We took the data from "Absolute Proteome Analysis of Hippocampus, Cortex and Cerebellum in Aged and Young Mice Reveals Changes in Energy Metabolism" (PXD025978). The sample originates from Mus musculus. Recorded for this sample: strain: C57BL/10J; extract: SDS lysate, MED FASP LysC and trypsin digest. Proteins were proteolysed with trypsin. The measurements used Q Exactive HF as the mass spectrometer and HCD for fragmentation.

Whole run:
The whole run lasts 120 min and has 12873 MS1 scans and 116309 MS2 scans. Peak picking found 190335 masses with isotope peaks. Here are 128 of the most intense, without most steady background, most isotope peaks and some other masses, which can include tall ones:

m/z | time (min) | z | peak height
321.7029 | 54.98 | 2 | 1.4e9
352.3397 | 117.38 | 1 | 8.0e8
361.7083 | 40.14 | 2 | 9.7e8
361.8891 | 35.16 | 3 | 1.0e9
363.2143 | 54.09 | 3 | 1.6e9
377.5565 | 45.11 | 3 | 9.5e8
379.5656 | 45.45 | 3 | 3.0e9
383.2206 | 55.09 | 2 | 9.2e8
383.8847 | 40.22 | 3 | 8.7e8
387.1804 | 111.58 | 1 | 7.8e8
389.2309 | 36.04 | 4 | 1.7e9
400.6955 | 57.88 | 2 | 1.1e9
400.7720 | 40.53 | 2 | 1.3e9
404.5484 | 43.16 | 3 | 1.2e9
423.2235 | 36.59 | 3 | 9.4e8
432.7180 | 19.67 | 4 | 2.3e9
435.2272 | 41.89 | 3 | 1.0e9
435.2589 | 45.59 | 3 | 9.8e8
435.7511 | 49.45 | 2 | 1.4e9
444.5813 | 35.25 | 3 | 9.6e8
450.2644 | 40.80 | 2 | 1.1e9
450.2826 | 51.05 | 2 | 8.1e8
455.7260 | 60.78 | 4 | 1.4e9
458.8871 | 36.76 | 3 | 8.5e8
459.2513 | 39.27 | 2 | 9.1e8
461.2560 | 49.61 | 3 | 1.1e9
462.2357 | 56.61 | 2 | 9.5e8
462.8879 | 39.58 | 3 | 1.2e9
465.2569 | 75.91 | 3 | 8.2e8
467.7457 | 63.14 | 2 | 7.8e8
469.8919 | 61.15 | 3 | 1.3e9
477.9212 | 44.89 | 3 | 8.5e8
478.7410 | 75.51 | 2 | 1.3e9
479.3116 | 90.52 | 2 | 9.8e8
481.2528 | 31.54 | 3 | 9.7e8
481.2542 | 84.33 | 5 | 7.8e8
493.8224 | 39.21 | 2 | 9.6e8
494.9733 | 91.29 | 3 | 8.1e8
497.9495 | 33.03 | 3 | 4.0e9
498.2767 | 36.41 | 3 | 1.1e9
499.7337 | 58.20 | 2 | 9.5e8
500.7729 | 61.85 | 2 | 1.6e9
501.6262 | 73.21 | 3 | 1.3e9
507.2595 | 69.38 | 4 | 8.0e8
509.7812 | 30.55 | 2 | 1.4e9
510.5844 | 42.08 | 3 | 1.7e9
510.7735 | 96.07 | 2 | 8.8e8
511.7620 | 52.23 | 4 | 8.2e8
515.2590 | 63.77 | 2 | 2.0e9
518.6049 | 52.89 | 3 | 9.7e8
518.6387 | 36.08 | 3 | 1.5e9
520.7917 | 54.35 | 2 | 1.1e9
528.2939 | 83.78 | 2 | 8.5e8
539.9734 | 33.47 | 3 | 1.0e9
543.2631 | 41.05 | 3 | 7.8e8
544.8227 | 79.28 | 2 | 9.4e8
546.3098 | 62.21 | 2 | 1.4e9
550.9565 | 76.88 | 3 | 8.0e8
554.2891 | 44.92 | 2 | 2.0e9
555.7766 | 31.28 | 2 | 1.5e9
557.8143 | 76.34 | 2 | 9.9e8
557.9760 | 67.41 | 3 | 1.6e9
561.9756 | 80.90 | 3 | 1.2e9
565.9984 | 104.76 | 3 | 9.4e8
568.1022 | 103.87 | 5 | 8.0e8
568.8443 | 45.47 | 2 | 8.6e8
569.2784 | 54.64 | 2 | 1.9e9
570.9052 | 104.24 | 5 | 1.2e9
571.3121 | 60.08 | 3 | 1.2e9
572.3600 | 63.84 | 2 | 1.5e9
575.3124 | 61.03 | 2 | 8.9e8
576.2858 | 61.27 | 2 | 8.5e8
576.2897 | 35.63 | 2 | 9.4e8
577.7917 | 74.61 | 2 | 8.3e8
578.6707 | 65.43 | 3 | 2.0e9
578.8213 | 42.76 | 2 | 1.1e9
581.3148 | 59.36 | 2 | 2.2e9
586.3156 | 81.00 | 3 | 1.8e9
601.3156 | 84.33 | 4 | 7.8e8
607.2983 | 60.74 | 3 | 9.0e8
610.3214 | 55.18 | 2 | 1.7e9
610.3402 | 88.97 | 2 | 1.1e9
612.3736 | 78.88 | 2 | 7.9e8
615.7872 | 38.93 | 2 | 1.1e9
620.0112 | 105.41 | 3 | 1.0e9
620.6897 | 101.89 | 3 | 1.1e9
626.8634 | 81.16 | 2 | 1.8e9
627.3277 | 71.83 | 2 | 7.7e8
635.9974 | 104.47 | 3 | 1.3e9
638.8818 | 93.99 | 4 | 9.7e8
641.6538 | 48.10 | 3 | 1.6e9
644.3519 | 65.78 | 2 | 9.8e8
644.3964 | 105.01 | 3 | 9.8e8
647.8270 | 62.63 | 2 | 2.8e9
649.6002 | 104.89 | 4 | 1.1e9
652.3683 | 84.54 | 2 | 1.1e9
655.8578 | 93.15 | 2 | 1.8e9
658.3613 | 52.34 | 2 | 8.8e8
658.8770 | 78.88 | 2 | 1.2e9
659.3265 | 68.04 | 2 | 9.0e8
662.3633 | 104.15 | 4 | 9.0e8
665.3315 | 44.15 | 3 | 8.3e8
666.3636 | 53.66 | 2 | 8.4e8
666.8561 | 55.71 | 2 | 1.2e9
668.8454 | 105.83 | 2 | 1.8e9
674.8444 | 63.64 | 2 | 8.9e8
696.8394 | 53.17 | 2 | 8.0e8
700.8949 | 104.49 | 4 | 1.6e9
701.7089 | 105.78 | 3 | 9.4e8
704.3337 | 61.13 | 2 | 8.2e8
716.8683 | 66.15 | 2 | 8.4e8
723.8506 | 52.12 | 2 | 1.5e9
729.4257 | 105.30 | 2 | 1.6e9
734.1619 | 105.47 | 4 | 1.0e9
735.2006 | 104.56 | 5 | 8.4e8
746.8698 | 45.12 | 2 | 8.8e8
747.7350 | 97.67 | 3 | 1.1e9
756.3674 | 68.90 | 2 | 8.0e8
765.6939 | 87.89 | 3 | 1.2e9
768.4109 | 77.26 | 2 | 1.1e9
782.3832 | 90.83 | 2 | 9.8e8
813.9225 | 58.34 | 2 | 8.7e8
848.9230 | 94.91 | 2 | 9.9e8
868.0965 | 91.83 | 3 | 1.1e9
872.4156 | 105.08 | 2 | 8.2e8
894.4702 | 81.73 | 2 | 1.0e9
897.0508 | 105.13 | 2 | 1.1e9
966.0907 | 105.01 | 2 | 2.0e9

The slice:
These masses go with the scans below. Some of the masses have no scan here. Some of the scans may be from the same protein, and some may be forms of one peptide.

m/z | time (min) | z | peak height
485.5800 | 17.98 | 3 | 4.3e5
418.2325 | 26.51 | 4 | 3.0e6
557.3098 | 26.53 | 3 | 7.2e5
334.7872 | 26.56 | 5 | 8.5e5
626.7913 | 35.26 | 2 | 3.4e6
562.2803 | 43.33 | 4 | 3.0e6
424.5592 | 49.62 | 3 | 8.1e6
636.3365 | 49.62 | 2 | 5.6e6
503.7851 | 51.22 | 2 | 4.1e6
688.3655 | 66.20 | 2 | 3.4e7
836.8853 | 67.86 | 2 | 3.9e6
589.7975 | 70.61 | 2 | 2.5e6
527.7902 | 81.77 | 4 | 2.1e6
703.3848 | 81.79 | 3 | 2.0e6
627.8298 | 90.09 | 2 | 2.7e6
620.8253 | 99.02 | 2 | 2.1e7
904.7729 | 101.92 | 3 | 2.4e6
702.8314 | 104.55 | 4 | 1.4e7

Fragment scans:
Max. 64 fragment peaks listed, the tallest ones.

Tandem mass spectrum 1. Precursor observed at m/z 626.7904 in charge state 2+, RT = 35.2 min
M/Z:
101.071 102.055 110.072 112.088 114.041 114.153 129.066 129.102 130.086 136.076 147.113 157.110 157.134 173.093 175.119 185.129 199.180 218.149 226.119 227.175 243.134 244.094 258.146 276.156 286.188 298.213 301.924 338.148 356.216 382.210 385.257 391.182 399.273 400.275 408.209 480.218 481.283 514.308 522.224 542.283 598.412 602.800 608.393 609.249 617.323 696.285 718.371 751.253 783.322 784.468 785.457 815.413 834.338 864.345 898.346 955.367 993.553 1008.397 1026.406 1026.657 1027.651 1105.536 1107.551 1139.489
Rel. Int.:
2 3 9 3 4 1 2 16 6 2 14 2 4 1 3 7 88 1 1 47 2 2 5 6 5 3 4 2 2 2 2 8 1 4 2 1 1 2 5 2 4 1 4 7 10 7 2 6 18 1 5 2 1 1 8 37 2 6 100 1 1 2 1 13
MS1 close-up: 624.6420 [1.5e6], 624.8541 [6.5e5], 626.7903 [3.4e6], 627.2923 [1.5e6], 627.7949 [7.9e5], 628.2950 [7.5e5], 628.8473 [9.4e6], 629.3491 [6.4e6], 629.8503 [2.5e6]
Putative peptide: ILAGDSSSMDEK - 99%
Source protein: Protein unc-13 homolog C (Unc13c, Q8K0T7)
Annotated peaks: 101.071 -> int. AG-CO, 102.055 -> imm E, 129.066 -> int. AG, 129.102 -> y1-H2O, 130.086 -> y1-NH3, 147.113 -> y1, 157.134 -> int. LA-CO, 185.129 -> int. LA, 199.180 -> a2, 227.175 -> b2, 244.094 -> int. AGD, 258.146 -> y2-H2O, 276.156 -> y2, 298.213 -> b3, 391.182 -> y3, 522.224 -> y4, 609.249 -> y5, 696.285 -> y6, 783.322 -> y7, 898.346 -> y8, 955.367 -> y9, 1008.397 -> y10-H2O, 1026.406 -> y10, 1139.489 -> y11

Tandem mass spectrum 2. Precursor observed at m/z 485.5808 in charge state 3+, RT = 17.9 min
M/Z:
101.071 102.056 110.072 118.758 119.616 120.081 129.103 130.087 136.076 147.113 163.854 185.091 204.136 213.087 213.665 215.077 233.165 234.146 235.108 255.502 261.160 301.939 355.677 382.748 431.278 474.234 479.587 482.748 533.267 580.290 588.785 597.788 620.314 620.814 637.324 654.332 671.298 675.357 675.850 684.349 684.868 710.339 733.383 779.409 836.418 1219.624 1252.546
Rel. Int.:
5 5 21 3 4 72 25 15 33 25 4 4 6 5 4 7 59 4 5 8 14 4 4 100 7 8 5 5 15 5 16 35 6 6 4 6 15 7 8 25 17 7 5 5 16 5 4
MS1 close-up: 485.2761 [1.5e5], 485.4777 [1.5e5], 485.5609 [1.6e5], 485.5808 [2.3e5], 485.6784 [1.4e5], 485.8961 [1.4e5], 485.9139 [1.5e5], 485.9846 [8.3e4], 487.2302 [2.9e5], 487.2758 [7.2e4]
Putative peptide: FIETQGSQSRSSK - 99%
Source protein: Protein unc-13 homolog C (Unc13c, Q8K0T7)
Annotated peaks: 101.071 -> imm Q, 102.056 -> imm E, 120.081 -> imm F, 129.103 -> y1-H2O, 130.087 -> y1-NH3, 147.113 -> y1, 233.165 -> a2, 234.146 -> y2, 261.160 -> b2, 474.234 -> y9-NH3^2, 482.748 -> y9^2, 533.267 -> y10^2, 588.785 -> y11-H2O^2, 597.788 -> y11^2, 654.332 -> y12^2, 779.409 -> y7, 836.418 -> y8

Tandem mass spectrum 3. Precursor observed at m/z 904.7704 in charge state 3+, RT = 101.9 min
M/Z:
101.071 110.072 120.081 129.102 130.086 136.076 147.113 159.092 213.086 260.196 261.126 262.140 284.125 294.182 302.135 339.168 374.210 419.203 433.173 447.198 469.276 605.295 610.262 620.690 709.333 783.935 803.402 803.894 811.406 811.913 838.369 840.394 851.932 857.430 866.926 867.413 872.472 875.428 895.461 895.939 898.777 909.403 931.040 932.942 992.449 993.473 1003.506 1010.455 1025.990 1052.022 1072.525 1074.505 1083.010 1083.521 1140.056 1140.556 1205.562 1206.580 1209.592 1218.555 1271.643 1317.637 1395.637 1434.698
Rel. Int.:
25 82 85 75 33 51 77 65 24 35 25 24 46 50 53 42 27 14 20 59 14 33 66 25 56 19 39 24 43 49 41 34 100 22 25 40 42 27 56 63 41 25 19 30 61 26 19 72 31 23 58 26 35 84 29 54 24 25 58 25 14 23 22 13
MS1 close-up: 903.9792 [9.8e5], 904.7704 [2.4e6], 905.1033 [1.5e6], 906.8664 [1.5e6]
Putative peptide: (pyro)-QTPHYVEATPPLWHSQSDFFTLK - 90%
Source protein: Protein unc-13 homolog C (Unc13c, Q8K0T7)
Annotated peaks: 101.071 -> imm Q, 110.072 -> imm H, 120.081 -> imm F, 129.102 -> y1-H2O, 130.086 -> y1-NH3, 136.076 -> imm Y, 147.113 -> y1, 159.092 -> imm W, 213.086 -> b2, 260.196 -> y2, 284.125 -> int. EAT-H2O, 302.135 -> int. EAT, 419.203 -> a4, 447.198 -> b4, 605.295 -> y10^2, 610.262 -> b5, 709.333 -> b6, 803.402 -> y13^2, 838.369 -> b7, 851.932 -> y14^2, 857.430 -> y7, 898.777 -> prec-H2O^3, 909.403 -> b8, 992.449 -> b9-H2O, 993.473 -> y17-H2O^2, 1010.455 -> b9, 1052.022 -> y18^2, 1072.525 -> y9, 1209.592 -> y10, 1218.555 -> b21-NH3^2, 1317.637 -> b12

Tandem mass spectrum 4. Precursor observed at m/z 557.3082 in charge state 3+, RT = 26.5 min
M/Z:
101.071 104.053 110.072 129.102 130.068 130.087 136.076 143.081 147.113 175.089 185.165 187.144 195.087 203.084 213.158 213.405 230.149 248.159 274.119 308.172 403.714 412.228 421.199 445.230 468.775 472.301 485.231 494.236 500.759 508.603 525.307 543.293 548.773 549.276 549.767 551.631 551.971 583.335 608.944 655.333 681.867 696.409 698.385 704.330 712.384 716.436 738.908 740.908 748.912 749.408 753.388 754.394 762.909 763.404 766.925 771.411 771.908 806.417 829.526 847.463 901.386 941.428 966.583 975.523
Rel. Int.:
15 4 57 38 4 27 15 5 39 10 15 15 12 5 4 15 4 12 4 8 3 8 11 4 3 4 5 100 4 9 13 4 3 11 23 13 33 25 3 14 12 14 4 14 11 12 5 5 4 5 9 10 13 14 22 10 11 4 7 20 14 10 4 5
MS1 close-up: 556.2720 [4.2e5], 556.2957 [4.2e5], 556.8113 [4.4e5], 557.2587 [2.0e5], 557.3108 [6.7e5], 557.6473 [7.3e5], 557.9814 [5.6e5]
Putative peptide: HGIHMQHIARQITK - 99%
Source protein: Low molecular weight phosphotyrosine protein phosphatase (Acp1, Q9D358)
Annotated peaks: 101.071 -> imm Q, 104.053 -> imm M, 110.072 -> imm H, 129.102 -> y1-H2O, 130.087 -> y1-NH3, 147.113 -> y1, 195.087 -> b2, 230.149 -> y2-H2O, 248.159 -> y2, 308.172 -> b3, 421.199 -> b7^2, 445.230 -> b4, 551.631 -> prec-NH3^3, 655.333 -> b11^2, 681.867 -> y11^2, 704.330 -> b6, 716.436 -> y6, 753.388 -> b13-H2O^2, 766.925 -> y13^2, 829.526 -> y7, 966.583 -> y8

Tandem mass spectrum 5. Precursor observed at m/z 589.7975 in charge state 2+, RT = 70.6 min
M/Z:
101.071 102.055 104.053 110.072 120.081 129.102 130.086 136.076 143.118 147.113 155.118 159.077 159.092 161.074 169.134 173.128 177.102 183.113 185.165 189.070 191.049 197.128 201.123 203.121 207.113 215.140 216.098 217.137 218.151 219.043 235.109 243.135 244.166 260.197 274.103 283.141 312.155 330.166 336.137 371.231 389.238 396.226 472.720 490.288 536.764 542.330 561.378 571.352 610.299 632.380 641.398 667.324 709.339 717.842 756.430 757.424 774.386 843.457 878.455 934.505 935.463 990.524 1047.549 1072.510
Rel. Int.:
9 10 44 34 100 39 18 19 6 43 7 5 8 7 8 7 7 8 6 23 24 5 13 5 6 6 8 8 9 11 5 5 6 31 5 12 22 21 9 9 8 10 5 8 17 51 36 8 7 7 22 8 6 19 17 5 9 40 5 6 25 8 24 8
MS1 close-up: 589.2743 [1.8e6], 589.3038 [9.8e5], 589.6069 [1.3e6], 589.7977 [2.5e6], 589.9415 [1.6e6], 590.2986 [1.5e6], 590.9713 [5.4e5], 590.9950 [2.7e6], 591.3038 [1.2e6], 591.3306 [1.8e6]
Putative peptide: MGFSDVPNAIK - 99%
Source protein: Protein unc-13 homolog C (Unc13c, Q8K0T7)
Annotated peaks: 104.053 -> imm M, 120.081 -> imm F, 129.102 -> y1-H2O, 130.086 -> y1-NH3, 147.113 -> y1, 161.074 -> a2, 169.134 -> int. VP-CO, 189.070 -> b2, 197.128 -> int. VP, 207.113 -> int. FS-CO, 235.109 -> int. FS, 260.197 -> y2, 283.141 -> int. PNA, 312.155 -> int. DVP, 336.137 -> b3, 396.226 -> int. PNAI, 542.330 -> y5, 641.398 -> y6, 756.430 -> y7, 843.457 -> y8, 990.524 -> y9, 1047.549 -> y10

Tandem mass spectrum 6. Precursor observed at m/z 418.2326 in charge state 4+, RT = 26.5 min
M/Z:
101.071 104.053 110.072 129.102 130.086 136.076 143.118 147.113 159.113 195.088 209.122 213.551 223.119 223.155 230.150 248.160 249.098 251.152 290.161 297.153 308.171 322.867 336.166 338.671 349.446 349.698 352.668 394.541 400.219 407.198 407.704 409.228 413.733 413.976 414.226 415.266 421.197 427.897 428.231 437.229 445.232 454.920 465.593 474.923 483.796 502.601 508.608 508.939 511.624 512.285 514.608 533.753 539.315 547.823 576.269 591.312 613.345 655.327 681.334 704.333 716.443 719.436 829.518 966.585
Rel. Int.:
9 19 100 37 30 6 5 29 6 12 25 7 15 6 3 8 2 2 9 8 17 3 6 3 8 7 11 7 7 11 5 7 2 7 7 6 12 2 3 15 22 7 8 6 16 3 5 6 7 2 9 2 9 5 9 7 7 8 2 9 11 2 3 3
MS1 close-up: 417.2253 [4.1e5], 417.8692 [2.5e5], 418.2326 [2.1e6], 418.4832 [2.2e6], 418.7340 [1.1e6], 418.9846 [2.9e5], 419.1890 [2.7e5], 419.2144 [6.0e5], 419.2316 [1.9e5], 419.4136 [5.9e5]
Same neutral mass as scan 4, in a different charge state and at about the same time. Shared peaks include that scan's b4, b6, b7^2, y1, y2, y6, y7 and y8.
Putative peptide: HGIHMQHIARQITK - 99%
Source protein: Low molecular weight phosphotyrosine protein phosphatase (Acp1, Q9D358)
Annotated peaks: 101.071 -> imm Q, 104.053 -> imm M, 110.072 -> imm H, 129.102 -> y1-H2O, 130.086 -> y1-NH3, 147.113 -> y1, 195.088 -> b2, 223.119 -> b4^2, 223.155 -> int. IH-CO, 230.150 -> y2-H2O, 248.160 -> y2, 251.152 -> int. IH, 290.161 -> b3-H2O, 308.171 -> b3, 322.867 -> y8^3, 352.668 -> b6^2, 394.541 -> b10^3, 409.228 -> y10^3, 413.733 -> prec-H2O^4, 413.976 -> prec-NH3^4, 414.226 -> prec-NH3^4 iso1, 415.266 -> y7^2, 421.197 -> b7^2, 437.229 -> b11^3, 445.232 -> b4, 454.920 -> y11^3, 474.923 -> b12^3, 483.796 -> y8^2, 508.608 -> b13^3, 508.939 -> b13^3 iso1, 511.624 -> y13^3, 539.315 -> y9-NH3^2, 547.823 -> y9^2, 576.269 -> b5, 591.312 -> b10^2, 613.345 -> y10^2, 704.333 -> b6, 716.443 -> y6, 829.518 -> y7, 966.585 -> y8

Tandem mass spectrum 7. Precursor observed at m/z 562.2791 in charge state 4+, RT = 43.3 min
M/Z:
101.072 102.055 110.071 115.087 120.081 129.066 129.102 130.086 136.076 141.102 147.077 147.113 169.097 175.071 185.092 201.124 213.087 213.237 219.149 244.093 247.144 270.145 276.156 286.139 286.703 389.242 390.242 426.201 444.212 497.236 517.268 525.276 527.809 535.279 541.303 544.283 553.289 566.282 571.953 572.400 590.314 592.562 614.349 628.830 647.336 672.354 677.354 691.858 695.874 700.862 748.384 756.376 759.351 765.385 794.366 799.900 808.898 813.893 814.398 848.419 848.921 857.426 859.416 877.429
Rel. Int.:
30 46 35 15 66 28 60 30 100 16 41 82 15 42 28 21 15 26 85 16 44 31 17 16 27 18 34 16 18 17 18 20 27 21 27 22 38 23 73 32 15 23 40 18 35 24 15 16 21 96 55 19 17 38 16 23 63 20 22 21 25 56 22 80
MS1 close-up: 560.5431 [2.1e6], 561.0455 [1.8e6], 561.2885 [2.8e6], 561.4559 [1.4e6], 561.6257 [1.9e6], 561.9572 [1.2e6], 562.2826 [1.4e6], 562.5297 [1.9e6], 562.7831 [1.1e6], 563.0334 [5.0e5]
Putative peptide: SSSSLAPSEGSSDGERTLHTLK - 90%
Source protein: Protein unc-13 homolog C (Unc13c, Q8K0T7)
Annotated peaks: 102.055 -> imm E, 110.071 -> imm H, 129.102 -> y1-H2O, 130.086 -> y1-NH3, 147.077 -> a2, 147.113 -> y1, 175.071 -> b2, 244.093 -> b3-H2O, 444.212 -> b5-H2O, 527.809 -> y9^2, 571.953 -> y16^3, 628.830 -> y11^2, 672.354 -> y12^2, 691.858 -> y13-H2O^2, 700.862 -> y13^2, 756.376 -> y14-H2O^2, 765.385 -> y14^2, 799.900 -> y15-H2O^2, 808.898 -> y15^2, 848.419 -> y16-H2O^2, 848.921 -> y16-NH3^2, 857.426 -> y16^2

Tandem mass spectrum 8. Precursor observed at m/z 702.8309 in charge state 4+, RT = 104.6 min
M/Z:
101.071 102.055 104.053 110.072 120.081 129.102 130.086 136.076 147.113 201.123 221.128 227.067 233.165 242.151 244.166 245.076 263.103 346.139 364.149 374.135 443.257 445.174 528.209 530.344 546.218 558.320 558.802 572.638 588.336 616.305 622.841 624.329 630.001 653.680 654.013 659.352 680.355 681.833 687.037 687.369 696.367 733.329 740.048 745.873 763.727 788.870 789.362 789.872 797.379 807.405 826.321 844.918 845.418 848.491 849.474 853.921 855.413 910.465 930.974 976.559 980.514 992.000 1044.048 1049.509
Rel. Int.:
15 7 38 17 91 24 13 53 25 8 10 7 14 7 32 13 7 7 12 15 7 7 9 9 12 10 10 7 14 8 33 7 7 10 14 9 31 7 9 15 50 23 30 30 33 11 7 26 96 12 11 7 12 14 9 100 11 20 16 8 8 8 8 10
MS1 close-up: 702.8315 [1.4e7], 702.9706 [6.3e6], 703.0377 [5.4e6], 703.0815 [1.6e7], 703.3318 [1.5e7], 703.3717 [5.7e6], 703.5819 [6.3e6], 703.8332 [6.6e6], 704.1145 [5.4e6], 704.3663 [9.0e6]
Putative peptide: EDFATFDYILCMDESNLRDLNRK - 99%
Source protein: Low molecular weight phosphotyrosine protein phosphatase (Acp1, Q9D358)
Annotated peaks: 102.055 -> a1, 104.053 -> imm M, 120.081 -> imm F, 129.102 -> y1-H2O, 130.086 -> y1-NH3, 136.076 -> imm Y, 147.113 -> y1, 227.067 -> b2-H2O, 245.076 -> b2, 263.103 -> int. DF, 364.149 -> a3, 374.135 -> b3-H2O, 445.174 -> b4-H2O, 530.344 -> y4, 546.218 -> b5-H2O, 558.320 -> y9^2, 622.841 -> y10^2, 680.355 -> y11^2, 745.873 -> y12^2, 788.870 -> y13-NH3^2, 797.379 -> y13^2, 826.321 -> b7, 844.918 -> y14-H2O^2, 845.418 -> y14-H2O^2 iso1, 853.921 -> y14^2, 855.413 -> y21^3, 910.465 -> y15^2, 992.000 -> y16^2, 1049.509 -> y17^2

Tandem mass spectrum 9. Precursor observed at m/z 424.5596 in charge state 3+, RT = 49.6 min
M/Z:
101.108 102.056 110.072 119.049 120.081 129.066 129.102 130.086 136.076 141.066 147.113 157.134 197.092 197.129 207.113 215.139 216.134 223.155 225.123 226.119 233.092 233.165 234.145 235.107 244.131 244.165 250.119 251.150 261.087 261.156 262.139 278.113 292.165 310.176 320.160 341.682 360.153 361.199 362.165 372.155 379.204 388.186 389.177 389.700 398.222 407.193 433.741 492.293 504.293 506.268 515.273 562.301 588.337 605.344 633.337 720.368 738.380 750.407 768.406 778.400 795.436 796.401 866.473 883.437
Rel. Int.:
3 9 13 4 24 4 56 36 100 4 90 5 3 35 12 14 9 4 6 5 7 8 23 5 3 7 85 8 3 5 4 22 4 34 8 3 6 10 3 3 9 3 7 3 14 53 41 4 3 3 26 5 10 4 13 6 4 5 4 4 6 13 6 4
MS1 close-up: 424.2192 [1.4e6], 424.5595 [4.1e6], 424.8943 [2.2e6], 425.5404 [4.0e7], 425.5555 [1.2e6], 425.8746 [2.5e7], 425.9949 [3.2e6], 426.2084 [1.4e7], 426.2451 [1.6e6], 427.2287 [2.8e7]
Putative peptide: ELYALRYESK - 99%
Source protein: Proteasome inhibitor PI31 subunit (Psmf1, Q8BHL8)
Annotated peaks: 101.108 -> imm K, 102.056 -> a1, 129.102 -> y1-H2O, 130.086 -> y1-NH3, 136.076 -> imm Y, 147.113 -> y1, 207.113 -> int. YA-CO, 215.139 -> a2, 216.134 -> y2-H2O, 225.123 -> b2-H2O, 234.145 -> y2, 235.107 -> int. YA, 341.682 -> y5^2, 388.186 -> b3-H2O, 398.222 -> y6^2, 433.741 -> y7^2, 504.293 -> int. YALR, 506.268 -> y8-H2O^2, 515.273 -> y8^2, 562.301 -> int. LRYE, 795.436 -> y6, 866.473 -> y7

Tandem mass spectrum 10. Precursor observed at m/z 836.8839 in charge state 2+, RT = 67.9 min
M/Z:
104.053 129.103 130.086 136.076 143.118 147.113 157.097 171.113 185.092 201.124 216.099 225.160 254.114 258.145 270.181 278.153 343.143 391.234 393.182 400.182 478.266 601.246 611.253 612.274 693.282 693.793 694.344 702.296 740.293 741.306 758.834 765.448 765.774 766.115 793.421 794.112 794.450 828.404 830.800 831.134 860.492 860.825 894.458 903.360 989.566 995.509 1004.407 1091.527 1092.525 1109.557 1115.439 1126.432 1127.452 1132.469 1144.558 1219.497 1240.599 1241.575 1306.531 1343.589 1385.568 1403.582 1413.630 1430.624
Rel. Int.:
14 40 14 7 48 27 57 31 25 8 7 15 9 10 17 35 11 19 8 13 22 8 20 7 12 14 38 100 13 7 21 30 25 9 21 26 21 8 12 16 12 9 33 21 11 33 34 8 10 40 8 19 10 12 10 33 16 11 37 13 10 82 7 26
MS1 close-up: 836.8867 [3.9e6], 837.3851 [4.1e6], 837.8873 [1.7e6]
Putative peptide: GVLPSSQTYESMDMK - 99%
Source protein: Protein unc-13 homolog C (Unc13c, Q8K0T7)
Annotated peaks: 104.053 -> imm M, 129.103 -> a2, 130.086 -> y1-NH3, 136.076 -> imm Y, 147.113 -> y1, 157.097 -> b2, 185.092 -> int. PS, 216.099 -> int. SQ, 270.181 -> b3, 278.153 -> y2, 393.182 -> y3, 400.182 -> int. PSSQ, 601.246 -> y10-H2O^2, 611.253 -> y5, 702.296 -> y12^2, 740.293 -> y6, 758.834 -> y13^2, 903.360 -> y7, 1004.407 -> y8, 1115.439 -> y9-NH3, 1132.469 -> y9, 1219.497 -> y10, 1306.531 -> y11, 1385.568 -> y12-H2O, 1403.582 -> y12

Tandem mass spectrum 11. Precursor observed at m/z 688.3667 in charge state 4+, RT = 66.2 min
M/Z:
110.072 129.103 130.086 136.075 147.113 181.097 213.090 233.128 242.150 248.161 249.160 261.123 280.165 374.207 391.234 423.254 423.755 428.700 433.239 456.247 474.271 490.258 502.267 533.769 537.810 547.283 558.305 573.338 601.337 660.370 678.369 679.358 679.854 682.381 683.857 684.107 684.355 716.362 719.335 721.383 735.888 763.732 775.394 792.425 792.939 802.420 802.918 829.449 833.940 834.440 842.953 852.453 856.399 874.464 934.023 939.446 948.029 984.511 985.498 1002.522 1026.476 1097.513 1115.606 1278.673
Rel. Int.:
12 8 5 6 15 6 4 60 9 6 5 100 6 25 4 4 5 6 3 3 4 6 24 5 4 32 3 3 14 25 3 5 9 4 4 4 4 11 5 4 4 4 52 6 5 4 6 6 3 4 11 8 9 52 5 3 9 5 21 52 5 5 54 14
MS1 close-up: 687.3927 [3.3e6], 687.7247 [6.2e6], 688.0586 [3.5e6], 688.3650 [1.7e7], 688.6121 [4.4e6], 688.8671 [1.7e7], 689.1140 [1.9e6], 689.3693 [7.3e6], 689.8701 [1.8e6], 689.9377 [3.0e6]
Putative peptide: NSEELRSQIRSGIITPIHEQWEK - 90%
Source protein: Proteasome inhibitor PI31 subunit (Psmf1, Q8BHL8)
Annotated peaks: 110.072 -> imm H, 129.103 -> y1-H2O, 130.086 -> y1-NH3, 147.113 -> y1, 428.700 -> y6^2, 533.769 -> y8^2, 683.857 -> prec-H2O^4, 684.107 -> prec-NH3^4, 684.355 -> prec-NH3^4 iso1, 719.335 -> y5, 735.888 -> b13^2, 763.732 -> b20^3, 792.425 -> b14^2, 833.940 -> b15-H2O^2, 834.440 -> b15-NH3^2, 842.953 -> b15^2, 856.399 -> y6, 948.029 -> b17^2

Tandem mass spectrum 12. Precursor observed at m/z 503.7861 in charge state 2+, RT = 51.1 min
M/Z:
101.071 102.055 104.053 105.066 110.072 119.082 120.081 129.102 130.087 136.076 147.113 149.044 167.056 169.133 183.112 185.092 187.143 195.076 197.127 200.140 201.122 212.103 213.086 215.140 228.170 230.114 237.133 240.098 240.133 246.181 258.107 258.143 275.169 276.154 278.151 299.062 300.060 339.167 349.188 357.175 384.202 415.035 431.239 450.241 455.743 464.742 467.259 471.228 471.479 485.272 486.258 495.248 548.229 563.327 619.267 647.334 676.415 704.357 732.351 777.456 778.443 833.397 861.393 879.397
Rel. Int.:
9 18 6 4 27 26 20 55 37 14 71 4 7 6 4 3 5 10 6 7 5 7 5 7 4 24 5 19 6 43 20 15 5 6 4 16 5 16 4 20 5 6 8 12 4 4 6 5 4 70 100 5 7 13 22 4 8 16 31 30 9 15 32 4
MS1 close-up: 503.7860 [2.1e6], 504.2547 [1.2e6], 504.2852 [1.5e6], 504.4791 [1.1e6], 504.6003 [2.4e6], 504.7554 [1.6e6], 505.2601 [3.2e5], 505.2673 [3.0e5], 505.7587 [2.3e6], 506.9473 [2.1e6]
Putative peptide: TQTIITAMK - 99%
Source protein: Protein unc-13 homolog C (Unc13c, Q8K0T7)
Annotated peaks: 101.071 -> imm Q, 104.053 -> imm M, 129.102 -> y1-H2O, 130.087 -> y1-NH3, 147.113 -> y1, 212.103 -> b2-H2O, 213.086 -> b2-NH3, 230.114 -> b2, 278.151 -> y2, 349.188 -> y3, 450.241 -> y4, 563.327 -> y5, 676.415 -> y6, 777.456 -> y7

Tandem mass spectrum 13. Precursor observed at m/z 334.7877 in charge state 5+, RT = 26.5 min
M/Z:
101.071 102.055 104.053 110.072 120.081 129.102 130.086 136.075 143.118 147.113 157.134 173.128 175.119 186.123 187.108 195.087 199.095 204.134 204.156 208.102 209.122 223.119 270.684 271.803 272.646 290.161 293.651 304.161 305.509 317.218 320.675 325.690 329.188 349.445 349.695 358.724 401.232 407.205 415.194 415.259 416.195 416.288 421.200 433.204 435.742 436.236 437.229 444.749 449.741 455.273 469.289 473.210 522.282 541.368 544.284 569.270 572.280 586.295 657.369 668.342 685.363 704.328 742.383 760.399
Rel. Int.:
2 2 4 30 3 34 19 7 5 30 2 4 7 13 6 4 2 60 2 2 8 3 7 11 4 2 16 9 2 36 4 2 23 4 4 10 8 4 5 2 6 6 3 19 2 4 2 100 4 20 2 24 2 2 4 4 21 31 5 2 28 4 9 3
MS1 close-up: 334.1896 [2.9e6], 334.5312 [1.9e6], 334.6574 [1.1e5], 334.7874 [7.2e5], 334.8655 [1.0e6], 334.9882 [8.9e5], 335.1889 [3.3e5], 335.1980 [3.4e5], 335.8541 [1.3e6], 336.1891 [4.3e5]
Same neutral mass as scan 4, at another charge and at about the same time. Recurring here: that scan's b2, b6, b7^2 and y1.
Putative peptide: HGIHMQHIARQITK - 99%
Source protein: Low molecular weight phosphotyrosine protein phosphatase (Acp1, Q9D358)
Annotated peaks: 101.071 -> imm Q, 104.053 -> imm M, 110.072 -> imm H, 129.102 -> y1-H2O, 130.086 -> y1-NH3, 147.113 -> y1, 195.087 -> b2, 223.119 -> b4^2, 290.161 -> b3-H2O, 358.724 -> y6^2, 421.200 -> b7^2, 437.229 -> b11^3, 704.328 -> b6
Probably mixed in: LSRNDVIGK, 3+, precursor 334.53. Ions: 204.134 -> y2, 317.218 -> y3, 416.288 -> y4, 586.295 -> b5, 685.363 -> b6

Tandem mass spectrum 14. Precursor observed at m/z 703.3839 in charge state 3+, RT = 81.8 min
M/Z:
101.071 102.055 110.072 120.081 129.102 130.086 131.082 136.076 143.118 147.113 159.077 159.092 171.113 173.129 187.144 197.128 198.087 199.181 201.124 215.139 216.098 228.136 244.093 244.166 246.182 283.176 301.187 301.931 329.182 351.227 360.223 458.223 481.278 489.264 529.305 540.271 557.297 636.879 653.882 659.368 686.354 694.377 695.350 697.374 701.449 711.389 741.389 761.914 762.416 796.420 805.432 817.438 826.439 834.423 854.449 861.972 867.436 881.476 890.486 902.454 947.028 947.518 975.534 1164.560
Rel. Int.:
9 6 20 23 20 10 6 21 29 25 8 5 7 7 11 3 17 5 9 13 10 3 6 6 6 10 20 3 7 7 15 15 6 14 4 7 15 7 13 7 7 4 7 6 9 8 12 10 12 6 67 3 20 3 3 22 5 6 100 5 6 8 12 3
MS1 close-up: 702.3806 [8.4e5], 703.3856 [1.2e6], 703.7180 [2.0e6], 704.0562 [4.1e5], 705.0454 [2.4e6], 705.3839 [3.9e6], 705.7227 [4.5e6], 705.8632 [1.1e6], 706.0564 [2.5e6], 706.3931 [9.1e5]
Putative peptide: GTGIGISTDILTYDIRERK - 99%
Source protein: Protein unc-13 homolog C (Unc13c, Q8K0T7)
Annotated peaks: 102.055 -> imm E, 129.102 -> y1-H2O, 130.086 -> y1-NH3, 131.082 -> a2, 136.076 -> imm Y, 143.118 -> int. GI-CO, 147.113 -> y1, 159.077 -> b2, 171.113 -> int. GI, 173.129 -> int. IS-CO, 187.144 -> int. LT-CO, 197.128 -> int. LT-H2O, 198.087 -> b3-H2O, 201.124 -> int. IS, 215.139 -> int. LT, 216.098 -> b3, 228.136 -> int. GIG, 301.187 -> a4, 329.182 -> b4, 351.227 -> y5^2, 481.278 -> b6-H2O, 653.882 -> y10^2, 697.374 -> prec-H2O^3, 701.449 -> y5, 711.389 -> y11^2, 761.914 -> y12^2, 762.416 -> y12^2 iso1, 796.420 -> y13-H2O^2, 805.432 -> y13^2, 861.972 -> y14^2, 881.476 -> y15-H2O^2, 890.486 -> y15^2, 947.028 -> y16^2, 975.534 -> y17^2

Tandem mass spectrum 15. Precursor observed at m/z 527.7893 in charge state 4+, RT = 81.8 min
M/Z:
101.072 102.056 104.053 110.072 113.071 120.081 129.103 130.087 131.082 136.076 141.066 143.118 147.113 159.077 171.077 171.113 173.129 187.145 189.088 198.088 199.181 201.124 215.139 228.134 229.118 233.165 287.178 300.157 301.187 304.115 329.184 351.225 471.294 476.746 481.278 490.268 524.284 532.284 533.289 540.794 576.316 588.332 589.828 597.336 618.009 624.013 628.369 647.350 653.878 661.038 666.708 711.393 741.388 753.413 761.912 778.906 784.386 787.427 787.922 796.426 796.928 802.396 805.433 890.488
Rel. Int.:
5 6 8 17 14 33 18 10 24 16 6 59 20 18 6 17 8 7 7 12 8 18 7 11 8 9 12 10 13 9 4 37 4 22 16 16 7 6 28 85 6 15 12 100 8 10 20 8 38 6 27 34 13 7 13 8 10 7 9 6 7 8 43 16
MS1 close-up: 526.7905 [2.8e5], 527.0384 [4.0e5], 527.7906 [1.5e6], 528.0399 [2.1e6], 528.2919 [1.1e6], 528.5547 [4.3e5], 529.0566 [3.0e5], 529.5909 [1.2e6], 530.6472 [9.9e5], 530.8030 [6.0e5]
The same neutral mass as scan 14, at another charge and at about the same time. Shared peaks include scan 14's b4, y1, y5^2, y10^2, y11^2, y12^2, y13^2 and y15^2.
Putative peptide: GTGIGISTDILTYDIRERK - 99%
Source protein: Protein unc-13 homolog C (Unc13c, Q8K0T7)
Annotated peaks: 102.056 -> imm E, 129.103 -> y1-H2O, 130.087 -> y1-NH3, 131.082 -> a2, 136.076 -> imm Y, 141.066 -> b2-H2O, 143.118 -> int. GI-CO, 147.113 -> y1, 159.077 -> b2, 171.077 -> int. ST-H2O, 171.113 -> int. GI, 173.129 -> int. IS-CO, 187.145 -> int. LT-CO, 189.088 -> int. ST, 198.088 -> b3-H2O, 201.124 -> int. IS, 215.139 -> int. LT, 228.134 -> int. GIG, 229.118 -> int. DI, 301.187 -> a4, 304.115 -> int. STD, 329.184 -> b4, 351.225 -> y5^2, 481.278 -> b6-H2O, 490.268 -> y7^2, 532.284 -> y8-NH3^2, 540.794 -> y8^2, 588.332 -> y9-H2O^2, 597.336 -> y9^2, 653.878 -> y10^2, 711.393 -> y11^2, 761.912 -> y12^2, 784.386 -> b9-H2O, 796.426 -> y13-H2O^2, 796.928 -> y13-H2O^2 iso1, 802.396 -> b9, 805.433 -> y13^2, 890.488 -> y15^2

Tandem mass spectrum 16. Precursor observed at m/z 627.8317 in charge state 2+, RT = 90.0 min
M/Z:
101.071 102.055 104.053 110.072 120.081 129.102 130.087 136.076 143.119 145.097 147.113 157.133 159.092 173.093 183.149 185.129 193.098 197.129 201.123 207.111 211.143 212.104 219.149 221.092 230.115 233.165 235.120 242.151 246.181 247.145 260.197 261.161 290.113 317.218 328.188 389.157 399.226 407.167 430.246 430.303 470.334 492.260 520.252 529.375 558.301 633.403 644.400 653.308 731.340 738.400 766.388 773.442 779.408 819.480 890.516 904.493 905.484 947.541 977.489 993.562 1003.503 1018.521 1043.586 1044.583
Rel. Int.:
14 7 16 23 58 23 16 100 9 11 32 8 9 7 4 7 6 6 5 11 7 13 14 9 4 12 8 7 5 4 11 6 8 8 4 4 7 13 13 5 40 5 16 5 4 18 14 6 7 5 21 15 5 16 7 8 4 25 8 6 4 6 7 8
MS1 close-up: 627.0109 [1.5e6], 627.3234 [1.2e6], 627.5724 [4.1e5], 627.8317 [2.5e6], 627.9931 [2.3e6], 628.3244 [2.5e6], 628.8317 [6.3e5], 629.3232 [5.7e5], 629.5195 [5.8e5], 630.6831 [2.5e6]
Putative peptide: GSYGAWYPLLK - 99%
Source protein: Protein unc-13 homolog C (Unc13c, Q8K0T7)
Annotated peaks: 129.102 -> y1-H2O, 130.087 -> y1-NH3, 136.076 -> imm Y, 147.113 -> y1, 159.092 -> imm W, 260.197 -> y2, 290.113 -> b3-H2O, 470.334 -> y4, 633.403 -> y5, 819.480 -> y6, 890.516 -> y7, 947.541 -> y8
Probably mixed in: FVPHGDIPNMEDVLAVK, 3+, precursor 627.66. Ions: 246.181 -> y2, 247.145 -> b2, 317.218 -> y3, 430.303 -> y4, 529.375 -> y5, 644.400 -> y6, 653.308 -> b6, 766.388 -> b7, 773.442 -> y7, 977.489 -> b9, 1018.521 -> y9

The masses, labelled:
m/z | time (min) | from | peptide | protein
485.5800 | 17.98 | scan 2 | FIETQGSQSRSSK | Unc13c
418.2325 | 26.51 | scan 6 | HGIHMQHIARQITK | Acp1
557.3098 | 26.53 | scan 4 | HGIHMQHIARQITK | Acp1
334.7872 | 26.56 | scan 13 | HGIHMQHIARQITK | Acp1
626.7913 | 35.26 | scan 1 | ILAGDSSSMDEK | Unc13c
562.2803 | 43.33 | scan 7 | SSSSLAPSEGSSDGERTLHTLK | Unc13c
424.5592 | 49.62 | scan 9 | ELYALRYESK | Psmf1
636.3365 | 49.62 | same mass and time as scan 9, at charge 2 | ELYALRYESK | Psmf1
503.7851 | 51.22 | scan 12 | TQTIITAMK | Unc13c
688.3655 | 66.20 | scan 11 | NSEELRSQIRSGIITPIHEQWEK | Psmf1
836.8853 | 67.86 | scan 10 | GVLPSSQTYESMDMK | Unc13c
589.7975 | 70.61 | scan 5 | MGFSDVPNAIK | Unc13c
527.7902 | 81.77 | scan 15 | GTGIGISTDILTYDIRERK | Unc13c
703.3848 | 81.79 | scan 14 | GTGIGISTDILTYDIRERK | Unc13c
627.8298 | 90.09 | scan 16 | GSYGAWYPLLK | Unc13c
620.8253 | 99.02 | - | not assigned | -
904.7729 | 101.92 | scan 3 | (pyro)-QTPHYVEATPPLWHSQSDFFTLK | Unc13c
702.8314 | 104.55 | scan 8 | EDFATFDYILCMDESNLRDLNRK | Acp1

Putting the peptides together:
- Scans 1, 2, 3, 5, 7, 10, 12, 14, 15 and 16: 9 peptides of Protein unc-13 homolog C (Unc13c, Q8K0T7). These scans cover residues 153-174, 343-353, 396-414, 417-431, 515-537, 987-998, 1160-1168, 2024-2036 and 2159-2169 of its 2210 residues.
- Scans 4, 6, 8 and 13: 2 peptides of Low molecular weight phosphotyrosine protein phosphatase (Acp1, Q9D358). These scans cover residues 67-103 of its 158 residues.
- Scans 9 and 11: 2 peptides of Proteasome inhibitor PI31 subunit (Psmf1, Q8BHL8). These scans cover residues 63-72 and 126-148 of its 271 residues.